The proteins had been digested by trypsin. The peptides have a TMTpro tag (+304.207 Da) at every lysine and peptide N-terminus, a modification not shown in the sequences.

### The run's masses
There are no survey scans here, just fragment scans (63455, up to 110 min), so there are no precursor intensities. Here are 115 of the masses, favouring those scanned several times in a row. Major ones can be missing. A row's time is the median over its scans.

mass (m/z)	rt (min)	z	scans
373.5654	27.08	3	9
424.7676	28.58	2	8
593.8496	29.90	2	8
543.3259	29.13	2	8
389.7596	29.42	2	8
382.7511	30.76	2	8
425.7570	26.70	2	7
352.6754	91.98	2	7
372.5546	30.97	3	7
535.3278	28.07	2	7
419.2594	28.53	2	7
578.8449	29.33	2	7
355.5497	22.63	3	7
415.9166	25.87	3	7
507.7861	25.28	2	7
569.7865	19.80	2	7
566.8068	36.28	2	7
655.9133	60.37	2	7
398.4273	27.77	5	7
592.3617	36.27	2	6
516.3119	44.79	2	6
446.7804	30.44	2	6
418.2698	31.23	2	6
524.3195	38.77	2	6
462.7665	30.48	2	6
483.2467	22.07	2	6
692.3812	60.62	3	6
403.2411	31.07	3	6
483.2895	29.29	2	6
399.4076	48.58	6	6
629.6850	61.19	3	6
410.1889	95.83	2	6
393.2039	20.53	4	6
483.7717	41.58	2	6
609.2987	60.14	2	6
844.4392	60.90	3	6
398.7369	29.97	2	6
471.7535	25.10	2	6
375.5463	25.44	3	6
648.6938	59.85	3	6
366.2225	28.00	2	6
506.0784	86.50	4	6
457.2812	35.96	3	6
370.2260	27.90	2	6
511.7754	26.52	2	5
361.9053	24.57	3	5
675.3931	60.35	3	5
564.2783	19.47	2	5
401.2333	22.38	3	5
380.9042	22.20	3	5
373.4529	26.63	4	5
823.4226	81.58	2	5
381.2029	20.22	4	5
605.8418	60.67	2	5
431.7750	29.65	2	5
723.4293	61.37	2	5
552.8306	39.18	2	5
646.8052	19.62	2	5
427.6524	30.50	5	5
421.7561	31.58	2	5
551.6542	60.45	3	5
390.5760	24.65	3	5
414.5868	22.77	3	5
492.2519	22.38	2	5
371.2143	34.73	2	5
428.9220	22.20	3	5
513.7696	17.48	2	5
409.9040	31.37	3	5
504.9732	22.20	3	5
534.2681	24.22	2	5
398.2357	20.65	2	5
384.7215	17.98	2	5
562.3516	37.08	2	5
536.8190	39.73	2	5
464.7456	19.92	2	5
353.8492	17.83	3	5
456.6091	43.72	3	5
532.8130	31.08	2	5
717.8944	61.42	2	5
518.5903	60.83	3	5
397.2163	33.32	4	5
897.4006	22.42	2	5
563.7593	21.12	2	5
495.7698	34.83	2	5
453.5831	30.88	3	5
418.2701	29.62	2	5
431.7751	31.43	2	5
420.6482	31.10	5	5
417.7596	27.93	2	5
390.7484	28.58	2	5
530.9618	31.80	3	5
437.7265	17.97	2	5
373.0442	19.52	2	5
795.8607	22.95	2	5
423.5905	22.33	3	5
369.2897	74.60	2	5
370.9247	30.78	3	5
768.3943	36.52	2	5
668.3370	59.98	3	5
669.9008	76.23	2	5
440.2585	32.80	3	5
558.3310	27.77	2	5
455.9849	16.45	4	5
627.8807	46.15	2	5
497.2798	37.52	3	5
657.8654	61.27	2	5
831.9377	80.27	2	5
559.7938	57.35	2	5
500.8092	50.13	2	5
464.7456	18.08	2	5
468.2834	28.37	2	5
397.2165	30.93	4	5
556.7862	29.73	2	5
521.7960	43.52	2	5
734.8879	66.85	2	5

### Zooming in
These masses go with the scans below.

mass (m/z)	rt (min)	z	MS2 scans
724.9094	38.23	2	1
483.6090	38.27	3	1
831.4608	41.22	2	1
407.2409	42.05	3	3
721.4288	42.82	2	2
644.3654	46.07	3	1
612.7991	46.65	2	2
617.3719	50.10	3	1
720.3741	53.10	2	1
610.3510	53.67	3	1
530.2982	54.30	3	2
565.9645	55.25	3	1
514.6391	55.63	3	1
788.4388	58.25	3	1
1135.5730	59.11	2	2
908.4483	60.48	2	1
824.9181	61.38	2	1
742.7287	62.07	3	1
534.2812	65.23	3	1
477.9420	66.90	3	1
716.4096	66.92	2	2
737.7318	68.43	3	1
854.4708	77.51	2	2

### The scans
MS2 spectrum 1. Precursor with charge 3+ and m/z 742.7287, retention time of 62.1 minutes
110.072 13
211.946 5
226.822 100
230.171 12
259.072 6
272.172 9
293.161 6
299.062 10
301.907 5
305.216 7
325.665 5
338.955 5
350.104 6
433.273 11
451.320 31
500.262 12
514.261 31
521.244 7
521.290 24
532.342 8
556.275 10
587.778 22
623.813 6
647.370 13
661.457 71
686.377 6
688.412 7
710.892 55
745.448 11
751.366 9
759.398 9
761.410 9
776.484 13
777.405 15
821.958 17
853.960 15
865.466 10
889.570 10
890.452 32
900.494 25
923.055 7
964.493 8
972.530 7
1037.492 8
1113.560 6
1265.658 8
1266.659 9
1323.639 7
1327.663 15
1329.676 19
Candidate: NIDNEHM[Oxidation]YLDPIK
Probability: 99%
Peak assignments:
mz,ion
110.072,Imm-H
305.216,tag ion
451.320,y1
514.261,b6 2+
532.342,b2
587.778,b7 2+
647.370,b3
661.457,y3
761.410,b4
776.484,y4
889.570,y5
890.452,b5

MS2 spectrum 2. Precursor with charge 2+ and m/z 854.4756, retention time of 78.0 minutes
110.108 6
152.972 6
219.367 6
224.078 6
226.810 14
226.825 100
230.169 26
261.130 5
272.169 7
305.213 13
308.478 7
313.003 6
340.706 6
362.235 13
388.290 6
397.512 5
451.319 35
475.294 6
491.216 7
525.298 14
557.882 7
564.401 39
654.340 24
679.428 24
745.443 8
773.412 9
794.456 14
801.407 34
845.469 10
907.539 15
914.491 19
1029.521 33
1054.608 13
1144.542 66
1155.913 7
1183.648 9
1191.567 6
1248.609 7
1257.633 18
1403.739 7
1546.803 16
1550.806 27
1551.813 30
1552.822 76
Candidate: GYEFIN[Deamidated]DIK
Probability: 99%
Peak assignments:
mz,ion
305.213,tag ion
362.235,b1
451.319,y1
525.298,b2
564.401,y2
654.340,b3
679.428,y3
773.412,a4
794.456,y4
801.407,b4
845.469,parent-H2O 2+
907.539,y5
914.491,b5
1029.521,b6
1054.608,y6
1144.542,b7
1183.648,y7
1257.633,b8

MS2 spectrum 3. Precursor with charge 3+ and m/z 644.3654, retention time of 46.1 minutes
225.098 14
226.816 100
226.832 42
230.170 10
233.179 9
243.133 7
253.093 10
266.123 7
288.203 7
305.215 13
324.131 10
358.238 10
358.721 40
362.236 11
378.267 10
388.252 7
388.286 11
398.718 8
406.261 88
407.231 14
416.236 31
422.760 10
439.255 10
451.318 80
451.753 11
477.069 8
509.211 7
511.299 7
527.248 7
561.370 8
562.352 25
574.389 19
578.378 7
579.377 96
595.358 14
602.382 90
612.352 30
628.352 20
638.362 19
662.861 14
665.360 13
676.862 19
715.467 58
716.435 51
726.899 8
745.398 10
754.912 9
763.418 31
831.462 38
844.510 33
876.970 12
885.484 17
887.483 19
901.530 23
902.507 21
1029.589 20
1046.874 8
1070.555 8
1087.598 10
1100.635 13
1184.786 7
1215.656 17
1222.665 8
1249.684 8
Candidate: TPVLEGQAN[Deamidated]HQK
Probability: 99%
Peak assignments:
mz,ion
225.098,internal N[Deamidated]H-CO
243.133,internal LE
253.093,internal N[Deamidated]H
266.123,internal HQ
305.215,tag ion
324.131,internal AN[Deamidated]H
358.721,y3 2+
378.267,a1
406.261,b1
416.236,y4 2+
439.255,internal PVLE
451.318,y1
451.753,y5 2+
561.370,y2-H2O
562.352,y2-NH3
574.389,a3
579.377,y2
602.382,b3
638.362,parent-H2O 3+
665.360,y9 2+
676.862,b10 2+
715.467,b4
716.435,y3
754.912,y11-NH3 2+
763.418,y11 2+
831.462,y4
844.510,b5
885.484,y5-NH3
901.530,b6
902.507,y5
1029.589,b7
1070.555,y7-NH3
1100.635,b8
1215.656,b9

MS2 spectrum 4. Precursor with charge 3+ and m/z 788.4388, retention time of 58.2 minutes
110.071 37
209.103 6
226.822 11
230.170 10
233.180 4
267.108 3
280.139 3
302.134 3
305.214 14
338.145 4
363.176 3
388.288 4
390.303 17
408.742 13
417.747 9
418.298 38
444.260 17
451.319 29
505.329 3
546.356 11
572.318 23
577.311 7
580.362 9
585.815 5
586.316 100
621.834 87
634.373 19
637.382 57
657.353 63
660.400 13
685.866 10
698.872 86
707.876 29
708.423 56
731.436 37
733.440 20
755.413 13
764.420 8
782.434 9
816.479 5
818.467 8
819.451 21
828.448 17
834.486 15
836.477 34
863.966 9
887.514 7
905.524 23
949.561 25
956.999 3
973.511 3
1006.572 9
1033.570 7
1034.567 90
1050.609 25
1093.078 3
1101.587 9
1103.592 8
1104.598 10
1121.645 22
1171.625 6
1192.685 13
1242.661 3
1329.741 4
Candidate: ISEVTAEHAATLQAGEK
Probability: 99%
Peak assignments:
mz,ion
110.071,Imm-H
209.103,internal HA
267.108,internal EH
280.139,internal HAA
302.134,internal TAE
305.214,tag ion
338.145,internal AEH
390.303,a1
418.298,b1
451.319,y1
505.329,b2
577.311,b8-H2O 2+
580.362,y2
586.316,b8 2+
621.834,b9 2+
634.373,b3
637.382,y3
657.353,b10 2+
698.872,b11-H2O 2+
707.876,b11 2+
708.423,y4
733.440,b4
755.413,b12-H2O 2+
764.420,b12 2+
782.434,parent-H2O 3+
816.479,b5-H2O
818.467,y5-H2O
819.451,y5-NH3
828.448,b13 2+
834.486,b5
836.477,y5
863.966,b14 2+
887.514,b6-H2O
905.524,b6
949.561,y6
956.999,b16 2+
973.511,y16 2+
1006.572,a7
1034.567,b7
1050.609,y7
1121.645,y8
1171.625,b8
1192.685,y9
1242.661,b9
1329.741,y10

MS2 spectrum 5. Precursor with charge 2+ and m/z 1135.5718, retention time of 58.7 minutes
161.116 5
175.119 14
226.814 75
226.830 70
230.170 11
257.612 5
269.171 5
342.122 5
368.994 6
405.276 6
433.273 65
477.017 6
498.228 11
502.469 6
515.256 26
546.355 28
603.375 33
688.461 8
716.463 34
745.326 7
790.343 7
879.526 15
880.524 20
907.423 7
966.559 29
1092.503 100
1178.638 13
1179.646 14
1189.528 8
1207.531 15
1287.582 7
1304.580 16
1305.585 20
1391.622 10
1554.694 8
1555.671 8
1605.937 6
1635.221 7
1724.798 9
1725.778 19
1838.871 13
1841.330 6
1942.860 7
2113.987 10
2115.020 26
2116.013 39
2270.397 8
Candidate: QIGIYSPN[Deamidated]GQQYTPQDR
Probability: 99%
Peak assignments:
mz,ion
175.119,y1
405.276,a1
433.273,b1
498.228,y4-NH3
515.256,y4
546.355,b2
603.375,b3
716.463,b4
879.526,b5
907.423,y7
966.559,b6
1092.503,y9
1178.638,b8
1179.646,b8 isotope
1189.528,y10-H2O
1207.531,y10
1304.580,y11
1305.585,y11 isotope
1391.622,y12
1554.694,y13
1724.798,y15

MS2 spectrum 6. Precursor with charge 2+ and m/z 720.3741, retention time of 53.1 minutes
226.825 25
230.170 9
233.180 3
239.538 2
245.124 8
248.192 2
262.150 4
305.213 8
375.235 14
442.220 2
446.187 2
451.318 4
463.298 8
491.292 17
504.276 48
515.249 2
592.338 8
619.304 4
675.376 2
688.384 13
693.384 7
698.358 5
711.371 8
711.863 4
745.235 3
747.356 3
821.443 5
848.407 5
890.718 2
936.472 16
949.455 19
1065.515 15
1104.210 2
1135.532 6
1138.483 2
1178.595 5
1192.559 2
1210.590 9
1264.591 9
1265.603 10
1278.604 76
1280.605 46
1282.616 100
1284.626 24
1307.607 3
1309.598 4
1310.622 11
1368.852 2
Candidate: WTTQDELSR
Probability: 99%
Peak assignments:
mz,ion
245.124,y2-NH3
262.150,y2
305.213,tag ion
375.235,y3
446.187,internal TTQD
463.298,a1
491.292,b1
504.276,y4
592.338,b2
619.304,y5
675.376,b3-H2O
693.384,b3
711.371,parent-H2O 2+
711.863,parent-NH3 2+
747.356,y6
821.443,b4
848.407,y7
936.472,b5
949.455,y8
1065.515,b6
1178.595,b7

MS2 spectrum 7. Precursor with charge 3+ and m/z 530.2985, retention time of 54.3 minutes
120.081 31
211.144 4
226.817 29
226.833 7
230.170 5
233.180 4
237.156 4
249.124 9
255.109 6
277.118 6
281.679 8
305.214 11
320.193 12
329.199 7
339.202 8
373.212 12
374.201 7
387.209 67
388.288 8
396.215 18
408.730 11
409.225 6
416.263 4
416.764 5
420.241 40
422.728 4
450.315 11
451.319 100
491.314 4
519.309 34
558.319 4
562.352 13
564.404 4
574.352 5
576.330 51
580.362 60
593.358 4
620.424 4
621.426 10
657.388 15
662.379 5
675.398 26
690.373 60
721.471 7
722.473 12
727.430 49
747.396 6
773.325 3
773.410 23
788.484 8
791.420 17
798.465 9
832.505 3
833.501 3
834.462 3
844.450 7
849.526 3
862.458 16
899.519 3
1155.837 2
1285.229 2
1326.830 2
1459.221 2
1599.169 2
Candidate: DVGNTAFEK
Probability: 99%
Peak assignments:
mz,ion
120.081,Imm-F
249.124,internal FE-CO
277.118,internal FE
281.679,y2-H2O 2+
305.214,tag ion
420.241,b1
451.319,y1
491.314,a2
519.309,b2
558.319,b3-H2O
562.352,y2-H2O
576.330,b3
580.362,y2
662.379,a4
690.373,b4
727.430,y3
773.410,b5-H2O
791.420,b5
798.465,y4
834.462,a6
844.450,b6-H2O
862.458,b6
899.519,y5

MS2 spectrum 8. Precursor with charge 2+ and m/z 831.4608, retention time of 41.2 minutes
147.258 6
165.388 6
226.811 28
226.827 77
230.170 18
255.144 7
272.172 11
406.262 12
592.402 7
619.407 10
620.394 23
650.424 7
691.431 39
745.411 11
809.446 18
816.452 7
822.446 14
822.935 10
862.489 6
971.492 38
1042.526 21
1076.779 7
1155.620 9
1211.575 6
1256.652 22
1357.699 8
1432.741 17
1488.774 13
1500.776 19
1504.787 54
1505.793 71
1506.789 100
Candidate: TTLAPNTQTASPR
Probability: 90%
Peak assignments:
mz,ion
255.144,y2-NH3
272.172,y2
406.262,b1
592.402,a3
620.394,b3
691.431,b4
971.492,y9
1042.526,y10
1155.620,y11
1256.652,y12

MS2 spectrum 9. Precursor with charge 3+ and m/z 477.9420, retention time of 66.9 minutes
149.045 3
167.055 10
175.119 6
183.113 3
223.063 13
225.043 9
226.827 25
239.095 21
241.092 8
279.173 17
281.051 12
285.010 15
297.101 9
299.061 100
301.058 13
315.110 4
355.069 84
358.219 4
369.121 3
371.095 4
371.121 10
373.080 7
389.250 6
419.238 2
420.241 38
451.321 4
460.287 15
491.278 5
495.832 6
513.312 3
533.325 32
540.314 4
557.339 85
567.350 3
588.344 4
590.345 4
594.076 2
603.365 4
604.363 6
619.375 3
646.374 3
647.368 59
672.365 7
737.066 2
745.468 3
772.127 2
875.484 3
Candidate: DLNIDPATLR
Probability: 99%
Peak assignments:
mz,ion
175.119,y1
279.173,y5 2+
389.250,y3
420.241,b1
460.287,y4
533.325,b2
540.314,y5-NH3
557.339,y5
619.375,a3
647.368,b3
672.365,y6
875.484,b5

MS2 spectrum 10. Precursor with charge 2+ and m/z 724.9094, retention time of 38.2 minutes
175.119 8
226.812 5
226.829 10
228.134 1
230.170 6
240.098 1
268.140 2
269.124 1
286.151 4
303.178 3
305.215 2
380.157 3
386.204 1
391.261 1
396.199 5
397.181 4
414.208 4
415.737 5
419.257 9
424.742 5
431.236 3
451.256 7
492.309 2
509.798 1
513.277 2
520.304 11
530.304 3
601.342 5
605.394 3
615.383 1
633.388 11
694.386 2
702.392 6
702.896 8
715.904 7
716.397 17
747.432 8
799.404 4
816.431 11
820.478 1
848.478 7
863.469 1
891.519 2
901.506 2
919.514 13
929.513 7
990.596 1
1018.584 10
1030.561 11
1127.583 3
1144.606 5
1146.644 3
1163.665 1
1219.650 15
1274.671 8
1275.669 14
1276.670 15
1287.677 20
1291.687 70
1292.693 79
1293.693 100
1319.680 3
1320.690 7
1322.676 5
Candidate: NTINTAVQQR
Probability: 99%
Peak assignments:
mz,ion
175.119,y1
286.151,y2-NH3
303.178,y2
305.215,tag ion
386.204,internal NTAV
391.261,a1
414.208,y3-NH3
419.257,b1
431.236,y3
492.309,a2
513.277,y4-NH3
520.304,b2
530.304,y4
601.342,y5
605.394,a3
615.383,b3-H2O
633.388,b3
702.392,y6
715.904,parent-H2O 2+
716.397,parent-NH3 2+
747.432,b4
799.404,y7-NH3
816.431,y7
820.478,a5
848.478,b5
891.519,a6
901.506,b6-H2O
919.514,b6
929.513,y8
990.596,a7
1018.584,b7
1030.561,y9
1146.644,b8

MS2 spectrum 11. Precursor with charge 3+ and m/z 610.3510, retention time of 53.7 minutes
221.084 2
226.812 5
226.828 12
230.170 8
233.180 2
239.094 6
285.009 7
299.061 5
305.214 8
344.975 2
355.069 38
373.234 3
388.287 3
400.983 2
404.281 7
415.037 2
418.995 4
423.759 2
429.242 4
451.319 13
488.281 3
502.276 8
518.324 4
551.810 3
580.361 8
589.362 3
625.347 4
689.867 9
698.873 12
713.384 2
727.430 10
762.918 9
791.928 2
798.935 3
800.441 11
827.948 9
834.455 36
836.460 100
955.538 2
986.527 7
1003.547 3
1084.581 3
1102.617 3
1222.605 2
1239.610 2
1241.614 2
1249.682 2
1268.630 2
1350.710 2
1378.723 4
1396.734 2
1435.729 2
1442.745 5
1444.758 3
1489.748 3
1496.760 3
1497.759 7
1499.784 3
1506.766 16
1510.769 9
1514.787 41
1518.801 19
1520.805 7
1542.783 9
Candidate: VNAREEVFEK
Probability: 99%
Peak assignments:
mz,ion
305.214,tag ion
373.234,b4 2+
404.281,b1
429.242,b5-NH3 2+
451.319,y1
502.276,b6 2+
518.324,b2
551.810,b7 2+
580.361,y2
589.362,b3
625.347,b8 2+
689.867,b9 2+
713.384,y9 2+
727.430,y3
955.538,y5
986.527,b6-NH3
1003.547,b6
1084.581,y6
1102.617,b7
1249.682,b8
1378.723,b9

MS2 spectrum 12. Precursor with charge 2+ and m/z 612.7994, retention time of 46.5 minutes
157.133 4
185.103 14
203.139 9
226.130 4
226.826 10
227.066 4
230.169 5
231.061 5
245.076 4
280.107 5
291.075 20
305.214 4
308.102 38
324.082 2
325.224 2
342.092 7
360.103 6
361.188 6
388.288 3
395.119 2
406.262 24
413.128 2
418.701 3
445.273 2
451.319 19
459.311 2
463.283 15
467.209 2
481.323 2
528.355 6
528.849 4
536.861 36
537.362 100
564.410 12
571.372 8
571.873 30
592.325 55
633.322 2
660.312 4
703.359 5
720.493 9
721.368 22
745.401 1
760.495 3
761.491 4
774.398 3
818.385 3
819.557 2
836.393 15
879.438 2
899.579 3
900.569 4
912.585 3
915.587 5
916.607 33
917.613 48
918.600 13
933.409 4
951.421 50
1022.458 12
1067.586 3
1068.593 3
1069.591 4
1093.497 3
Candidate: TGEEDDAAI
Probability: 99%
Peak assignments:
mz,ion
203.139,y2
305.214,tag ion
342.092,internal EDD-H2O
360.103,internal EDD
406.262,b1
445.273,b2-H2O
463.283,b2
592.325,b3
703.359,b4-H2O
721.368,b4
818.385,b5-H2O
836.393,b5
933.409,b6-H2O
951.421,b6
1022.458,b7
1093.497,b8

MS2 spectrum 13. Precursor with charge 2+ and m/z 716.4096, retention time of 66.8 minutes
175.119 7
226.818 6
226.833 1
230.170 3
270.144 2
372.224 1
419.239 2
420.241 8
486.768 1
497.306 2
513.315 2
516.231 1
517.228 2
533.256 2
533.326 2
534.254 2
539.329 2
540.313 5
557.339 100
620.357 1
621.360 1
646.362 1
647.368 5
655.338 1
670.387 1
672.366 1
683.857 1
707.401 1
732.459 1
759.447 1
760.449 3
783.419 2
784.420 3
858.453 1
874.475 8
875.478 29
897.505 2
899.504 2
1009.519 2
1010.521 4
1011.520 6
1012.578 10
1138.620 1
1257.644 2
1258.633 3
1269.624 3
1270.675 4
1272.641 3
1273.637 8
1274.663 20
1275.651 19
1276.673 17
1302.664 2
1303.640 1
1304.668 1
Same neutral mass as scan 9, in a different charge state and at about the same time. The peaks in common include scan 9's b1, b2, b3, b5, y1, y5 and y6.
Candidate: DLNIDPATLR
Probability: 99%
Peak assignments:
mz,ion
175.119,y1
270.144,internal PAT
372.224,y3-NH3
420.241,b1
533.326,b2
539.329,y5-H2O
540.313,y5-NH3
557.339,y5
647.368,b3
655.338,y6-NH3
672.366,y6
707.401,parent-H2O 2+
732.459,a4
760.449,b4
858.453,b5-NH3
875.478,b5
1012.578,y9

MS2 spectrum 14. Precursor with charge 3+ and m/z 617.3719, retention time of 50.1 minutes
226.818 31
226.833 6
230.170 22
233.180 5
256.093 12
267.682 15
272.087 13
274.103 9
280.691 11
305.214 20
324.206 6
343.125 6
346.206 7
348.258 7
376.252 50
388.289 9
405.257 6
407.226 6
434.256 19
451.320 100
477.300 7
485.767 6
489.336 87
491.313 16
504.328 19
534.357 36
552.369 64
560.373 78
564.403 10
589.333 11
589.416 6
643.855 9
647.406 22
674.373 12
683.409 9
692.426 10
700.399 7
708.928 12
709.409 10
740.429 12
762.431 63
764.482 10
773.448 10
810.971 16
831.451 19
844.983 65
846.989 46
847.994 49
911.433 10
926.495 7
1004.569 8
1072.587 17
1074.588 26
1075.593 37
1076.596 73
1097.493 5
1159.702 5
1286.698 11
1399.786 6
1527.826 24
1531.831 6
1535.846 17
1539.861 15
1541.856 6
Candidate: ETRPQAVAELK
Probability: 90%
Peak assignments:
mz,ion
305.214,tag ion
346.206,b3 2+
434.256,b1
451.320,y1
485.767,b6-NH3 2+
564.403,y2
643.855,b9 2+
674.373,b3-NH3
700.399,b10 2+
708.928,y10 2+
764.482,y4
1159.702,y8
1286.698,b9
1399.786,b10

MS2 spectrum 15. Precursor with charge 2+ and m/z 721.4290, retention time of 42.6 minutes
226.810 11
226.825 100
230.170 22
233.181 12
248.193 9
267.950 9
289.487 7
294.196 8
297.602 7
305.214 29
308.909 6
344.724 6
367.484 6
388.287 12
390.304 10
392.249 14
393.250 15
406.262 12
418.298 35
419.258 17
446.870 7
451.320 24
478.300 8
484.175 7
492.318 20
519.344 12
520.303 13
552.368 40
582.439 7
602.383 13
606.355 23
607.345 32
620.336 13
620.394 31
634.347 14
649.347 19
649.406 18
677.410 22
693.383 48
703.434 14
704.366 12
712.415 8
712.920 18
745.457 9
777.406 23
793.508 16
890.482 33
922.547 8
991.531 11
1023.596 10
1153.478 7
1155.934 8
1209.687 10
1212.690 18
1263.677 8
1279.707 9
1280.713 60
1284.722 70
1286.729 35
Candidate: NTQ[Deamidated]QITK
Probability: 99%
Peak assignments:
mz,ion
305.214,tag ion
419.258,b1
451.320,y1
492.318,a2
520.303,b2
552.368,y2
649.347,b3
712.415,parent-H2O 2+
712.920,parent-NH3 2+
777.406,b4
793.508,y4
890.482,b5
922.547,y5
991.531,b6
1023.596,y6

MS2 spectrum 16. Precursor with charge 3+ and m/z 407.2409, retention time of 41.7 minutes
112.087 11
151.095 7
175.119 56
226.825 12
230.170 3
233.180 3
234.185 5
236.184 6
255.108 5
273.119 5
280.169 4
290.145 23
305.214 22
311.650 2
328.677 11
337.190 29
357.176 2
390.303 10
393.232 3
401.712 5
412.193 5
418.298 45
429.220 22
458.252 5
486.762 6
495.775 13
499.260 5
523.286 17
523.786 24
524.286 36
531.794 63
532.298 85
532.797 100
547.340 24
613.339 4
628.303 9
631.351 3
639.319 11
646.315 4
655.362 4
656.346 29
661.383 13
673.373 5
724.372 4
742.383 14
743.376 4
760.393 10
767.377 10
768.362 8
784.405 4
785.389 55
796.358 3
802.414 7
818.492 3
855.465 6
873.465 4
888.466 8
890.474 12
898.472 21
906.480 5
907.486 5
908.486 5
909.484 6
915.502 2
Candidate: LENLRDR
Probability: 95%
Peak assignments:
mz,ion
112.087,Imm-R-NH3
175.119,y1
273.119,y2-NH3
280.169,y4 2+
290.145,y2
305.214,tag ion
328.677,y5-NH3 2+
337.190,y5 2+
357.176,internal ENL
390.303,a1
401.712,y6 2+
418.298,b1
429.220,y3-NH3
499.260,internal NLRD
547.340,b2
655.362,y5-H2O
656.346,y5-NH3
661.383,b3
673.373,y5
784.405,y6-H2O
785.389,y6-NH3
802.414,y6

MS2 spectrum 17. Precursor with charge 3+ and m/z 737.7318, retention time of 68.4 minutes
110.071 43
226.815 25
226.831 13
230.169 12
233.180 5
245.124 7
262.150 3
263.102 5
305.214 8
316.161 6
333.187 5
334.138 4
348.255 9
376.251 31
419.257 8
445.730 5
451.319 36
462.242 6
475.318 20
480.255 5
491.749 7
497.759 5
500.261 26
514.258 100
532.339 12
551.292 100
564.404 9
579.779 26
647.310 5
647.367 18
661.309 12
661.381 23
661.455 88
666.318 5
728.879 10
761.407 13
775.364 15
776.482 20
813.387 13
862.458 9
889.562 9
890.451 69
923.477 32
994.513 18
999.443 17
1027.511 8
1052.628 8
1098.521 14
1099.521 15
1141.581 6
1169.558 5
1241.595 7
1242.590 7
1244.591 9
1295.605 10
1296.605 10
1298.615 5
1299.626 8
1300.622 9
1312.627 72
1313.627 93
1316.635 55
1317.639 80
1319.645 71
Candidate: NIDNEHMYLDPIK via the M+1 peak
Probability: 99%
Peak assignments:
mz,ion
110.071,Imm-H
305.214,tag ion
419.257,b1
451.319,y1
514.258,b6 2+
532.339,b2
564.404,y2
579.779,b7 2+
647.367,b3
661.309,b8 2+
661.455,y3
761.407,b4
775.364,b10 2+
776.482,y4
862.458,a5
889.562,y5
890.451,b5
1027.511,b6
1052.628,y6

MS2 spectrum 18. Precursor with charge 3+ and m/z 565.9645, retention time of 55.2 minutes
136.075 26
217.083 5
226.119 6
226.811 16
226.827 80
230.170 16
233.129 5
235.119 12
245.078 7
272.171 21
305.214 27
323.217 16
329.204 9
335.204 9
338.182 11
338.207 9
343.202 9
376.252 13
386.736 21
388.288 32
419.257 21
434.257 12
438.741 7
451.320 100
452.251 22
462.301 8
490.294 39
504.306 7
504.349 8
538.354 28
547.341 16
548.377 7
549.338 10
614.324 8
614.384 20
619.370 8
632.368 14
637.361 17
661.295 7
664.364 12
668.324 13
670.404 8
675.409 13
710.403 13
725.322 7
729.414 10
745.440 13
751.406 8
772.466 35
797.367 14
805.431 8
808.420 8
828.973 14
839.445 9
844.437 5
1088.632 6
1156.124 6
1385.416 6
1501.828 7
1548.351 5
Candidate: NAFNTDDYK
Probability: 99%
Peak assignments:
mz,ion
136.075,Imm-Y
305.214,tag ion
419.257,b1
451.320,y1
462.301,a2
490.294,b2
614.384,y2
637.361,b3
729.414,y3
751.406,b4
844.437,y4

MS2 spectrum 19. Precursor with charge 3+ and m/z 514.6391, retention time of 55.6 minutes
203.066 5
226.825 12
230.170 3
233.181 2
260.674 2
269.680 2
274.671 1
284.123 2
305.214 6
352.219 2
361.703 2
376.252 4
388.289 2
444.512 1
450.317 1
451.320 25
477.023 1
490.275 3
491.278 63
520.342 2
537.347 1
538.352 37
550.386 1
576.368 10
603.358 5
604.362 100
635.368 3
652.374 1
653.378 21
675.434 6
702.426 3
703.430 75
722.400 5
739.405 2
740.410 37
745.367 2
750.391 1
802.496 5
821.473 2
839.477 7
Candidate: ADIVVSDSK
Probability: 99%
Peak assignments:
mz,ion
203.066,internal SD
260.674,y2-H2O 2+
269.680,y2 2+
305.214,tag ion
361.703,y4-H2O 2+
376.252,b1
451.320,y1
491.278,b2
520.342,y2-H2O
538.352,y2
576.368,a3
604.362,b3
635.368,y3-H2O
653.378,y3
675.434,a4
703.430,b4
722.400,y4-H2O
740.410,y4
802.496,b5
821.473,y5-H2O
839.477,y5

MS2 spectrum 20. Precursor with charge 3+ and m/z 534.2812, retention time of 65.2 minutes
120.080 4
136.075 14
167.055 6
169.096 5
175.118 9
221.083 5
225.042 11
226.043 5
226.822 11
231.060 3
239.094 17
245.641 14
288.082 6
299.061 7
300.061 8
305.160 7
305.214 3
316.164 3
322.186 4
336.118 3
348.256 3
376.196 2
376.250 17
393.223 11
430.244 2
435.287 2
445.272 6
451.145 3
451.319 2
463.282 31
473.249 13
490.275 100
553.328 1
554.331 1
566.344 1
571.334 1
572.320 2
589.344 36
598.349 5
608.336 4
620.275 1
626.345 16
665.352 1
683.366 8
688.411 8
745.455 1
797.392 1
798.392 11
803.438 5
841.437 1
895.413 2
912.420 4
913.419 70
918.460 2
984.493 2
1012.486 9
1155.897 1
Candidate: ASYGDDVVPAFR
Probability: 99%
Peak assignments:
mz,ion
120.080,Imm-F
136.075,Imm-Y
169.096,internal PA
175.118,y1
231.060,internal DD
245.641,y4 2+
288.082,internal GDD
305.160,y2-NH3
305.214,tag ion
316.164,internal PAF
322.186,y2
336.118,internal YGD
348.256,a1
376.196,y3-NH3
376.250,b1
393.223,y3
435.287,a2
445.272,b2-H2O
451.145,internal YGDD
463.282,b2
473.249,y4-NH3
490.275,y4
572.320,y5-NH3
589.344,y5
598.349,a3
608.336,b3-H2O
626.345,b3
665.352,b4-H2O
683.366,b4
688.411,y6
798.392,b5
803.438,y7
895.413,b6-H2O
913.419,b6
918.460,y8
984.493,a7
1012.486,b7

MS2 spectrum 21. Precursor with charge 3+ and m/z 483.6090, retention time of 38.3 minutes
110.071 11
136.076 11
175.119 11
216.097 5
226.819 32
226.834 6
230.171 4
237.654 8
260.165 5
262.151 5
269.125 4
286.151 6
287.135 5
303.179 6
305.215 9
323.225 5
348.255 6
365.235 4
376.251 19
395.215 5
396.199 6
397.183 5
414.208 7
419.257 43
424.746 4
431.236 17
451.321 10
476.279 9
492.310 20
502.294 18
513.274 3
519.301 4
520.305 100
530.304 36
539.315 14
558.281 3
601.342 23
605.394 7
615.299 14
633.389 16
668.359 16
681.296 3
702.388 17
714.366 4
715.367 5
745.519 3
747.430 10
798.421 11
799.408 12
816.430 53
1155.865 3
The same neutral mass as scan 10, in a different charge state and at about the same time. Shared peaks include scan 10's b4, y1, y2, y3, y4, y5, y6 and y7.
Candidate: NTINTAVQQR
Probability: 99%
Peak assignments:
mz,ion
175.119,y1
216.097,internal NT
269.125,internal NTA-H2O
286.151,y2-NH3
287.135,internal NTA
303.179,y2
305.215,tag ion
414.208,y3-NH3
419.257,b1
431.236,y3
492.310,a2
502.294,b2-H2O
513.274,y4-NH3
520.305,b2
530.304,y4
601.342,y5
605.394,a3
633.389,b3
702.388,y6
747.430,b4
798.421,y7-H2O
799.408,y7-NH3
816.430,y7

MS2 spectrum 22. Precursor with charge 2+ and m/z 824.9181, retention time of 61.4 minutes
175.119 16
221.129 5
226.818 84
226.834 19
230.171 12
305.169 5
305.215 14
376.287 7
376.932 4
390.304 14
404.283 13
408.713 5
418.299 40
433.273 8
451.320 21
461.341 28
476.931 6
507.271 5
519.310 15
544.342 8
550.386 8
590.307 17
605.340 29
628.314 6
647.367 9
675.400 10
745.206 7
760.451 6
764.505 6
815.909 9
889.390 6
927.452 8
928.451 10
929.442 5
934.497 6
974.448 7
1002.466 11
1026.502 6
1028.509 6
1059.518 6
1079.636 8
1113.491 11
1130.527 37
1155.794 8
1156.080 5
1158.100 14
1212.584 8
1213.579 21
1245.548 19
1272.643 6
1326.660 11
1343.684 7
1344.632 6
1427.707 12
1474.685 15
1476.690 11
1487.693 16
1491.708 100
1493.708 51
Candidate: VDQLSN[Ammonia-loss]DVNAMR
Probability: 70%
Peak assignments:
mz,ion
175.119,y1
305.215,tag ion
376.287,a1
404.283,b1
519.310,b2
590.307,y5
647.367,b3
760.451,b4
815.909,parent-H2O 2+
889.390,y8
1002.466,y9
1059.518,b7
1113.491,y10-NH3
1130.527,y10
1245.548,y11
1272.643,b9
1326.660,b10-NH3
1343.684,b10

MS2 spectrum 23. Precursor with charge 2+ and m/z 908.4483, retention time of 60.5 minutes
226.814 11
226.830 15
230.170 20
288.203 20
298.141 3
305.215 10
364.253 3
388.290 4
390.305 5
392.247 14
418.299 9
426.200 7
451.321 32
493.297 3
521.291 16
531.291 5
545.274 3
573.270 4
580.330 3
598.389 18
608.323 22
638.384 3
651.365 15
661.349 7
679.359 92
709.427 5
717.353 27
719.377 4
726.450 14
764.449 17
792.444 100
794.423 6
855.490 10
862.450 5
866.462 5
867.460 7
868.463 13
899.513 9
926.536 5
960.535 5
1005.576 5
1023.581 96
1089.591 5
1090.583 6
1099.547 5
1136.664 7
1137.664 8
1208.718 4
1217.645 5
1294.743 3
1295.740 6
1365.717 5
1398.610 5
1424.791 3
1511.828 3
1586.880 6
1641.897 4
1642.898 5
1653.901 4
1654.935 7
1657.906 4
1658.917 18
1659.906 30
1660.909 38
Candidate: not identified

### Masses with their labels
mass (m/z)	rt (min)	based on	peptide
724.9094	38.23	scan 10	NTINTAVQQR
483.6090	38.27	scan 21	NTINTAVQQR
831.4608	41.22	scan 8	TTLAPNTQTASPR
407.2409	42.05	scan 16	LENLRDR
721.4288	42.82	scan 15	NTQ[Deamidated]QITK
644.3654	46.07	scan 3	TPVLEGQAN[Deamidated]HQK
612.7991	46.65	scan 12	TGEEDDAAI
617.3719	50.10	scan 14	ETRPQAVAELK
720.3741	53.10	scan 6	WTTQDELSR
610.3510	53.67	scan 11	VNAREEVFEK
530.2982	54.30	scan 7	DVGNTAFEK
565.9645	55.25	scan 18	NAFNTDDYK
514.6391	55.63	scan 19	ADIVVSDSK
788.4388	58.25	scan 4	ISEVTAEHAATLQAGEK
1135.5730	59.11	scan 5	QIGIYSPN[Deamidated]GQQYTPQDR
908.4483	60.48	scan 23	unassigned
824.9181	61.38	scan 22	VDQLSN[Ammonia-loss]DVNAMR (uncertain)
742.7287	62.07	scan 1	NIDNEHM[Oxidation]YLDPIK
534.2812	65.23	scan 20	ASYGDDVVPAFR
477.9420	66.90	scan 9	DLNIDPATLR
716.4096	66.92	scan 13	DLNIDPATLR
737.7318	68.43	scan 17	NIDNEHMYLDPIK via the M+1 peak
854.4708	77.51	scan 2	GYEFIN[Deamidated]DIK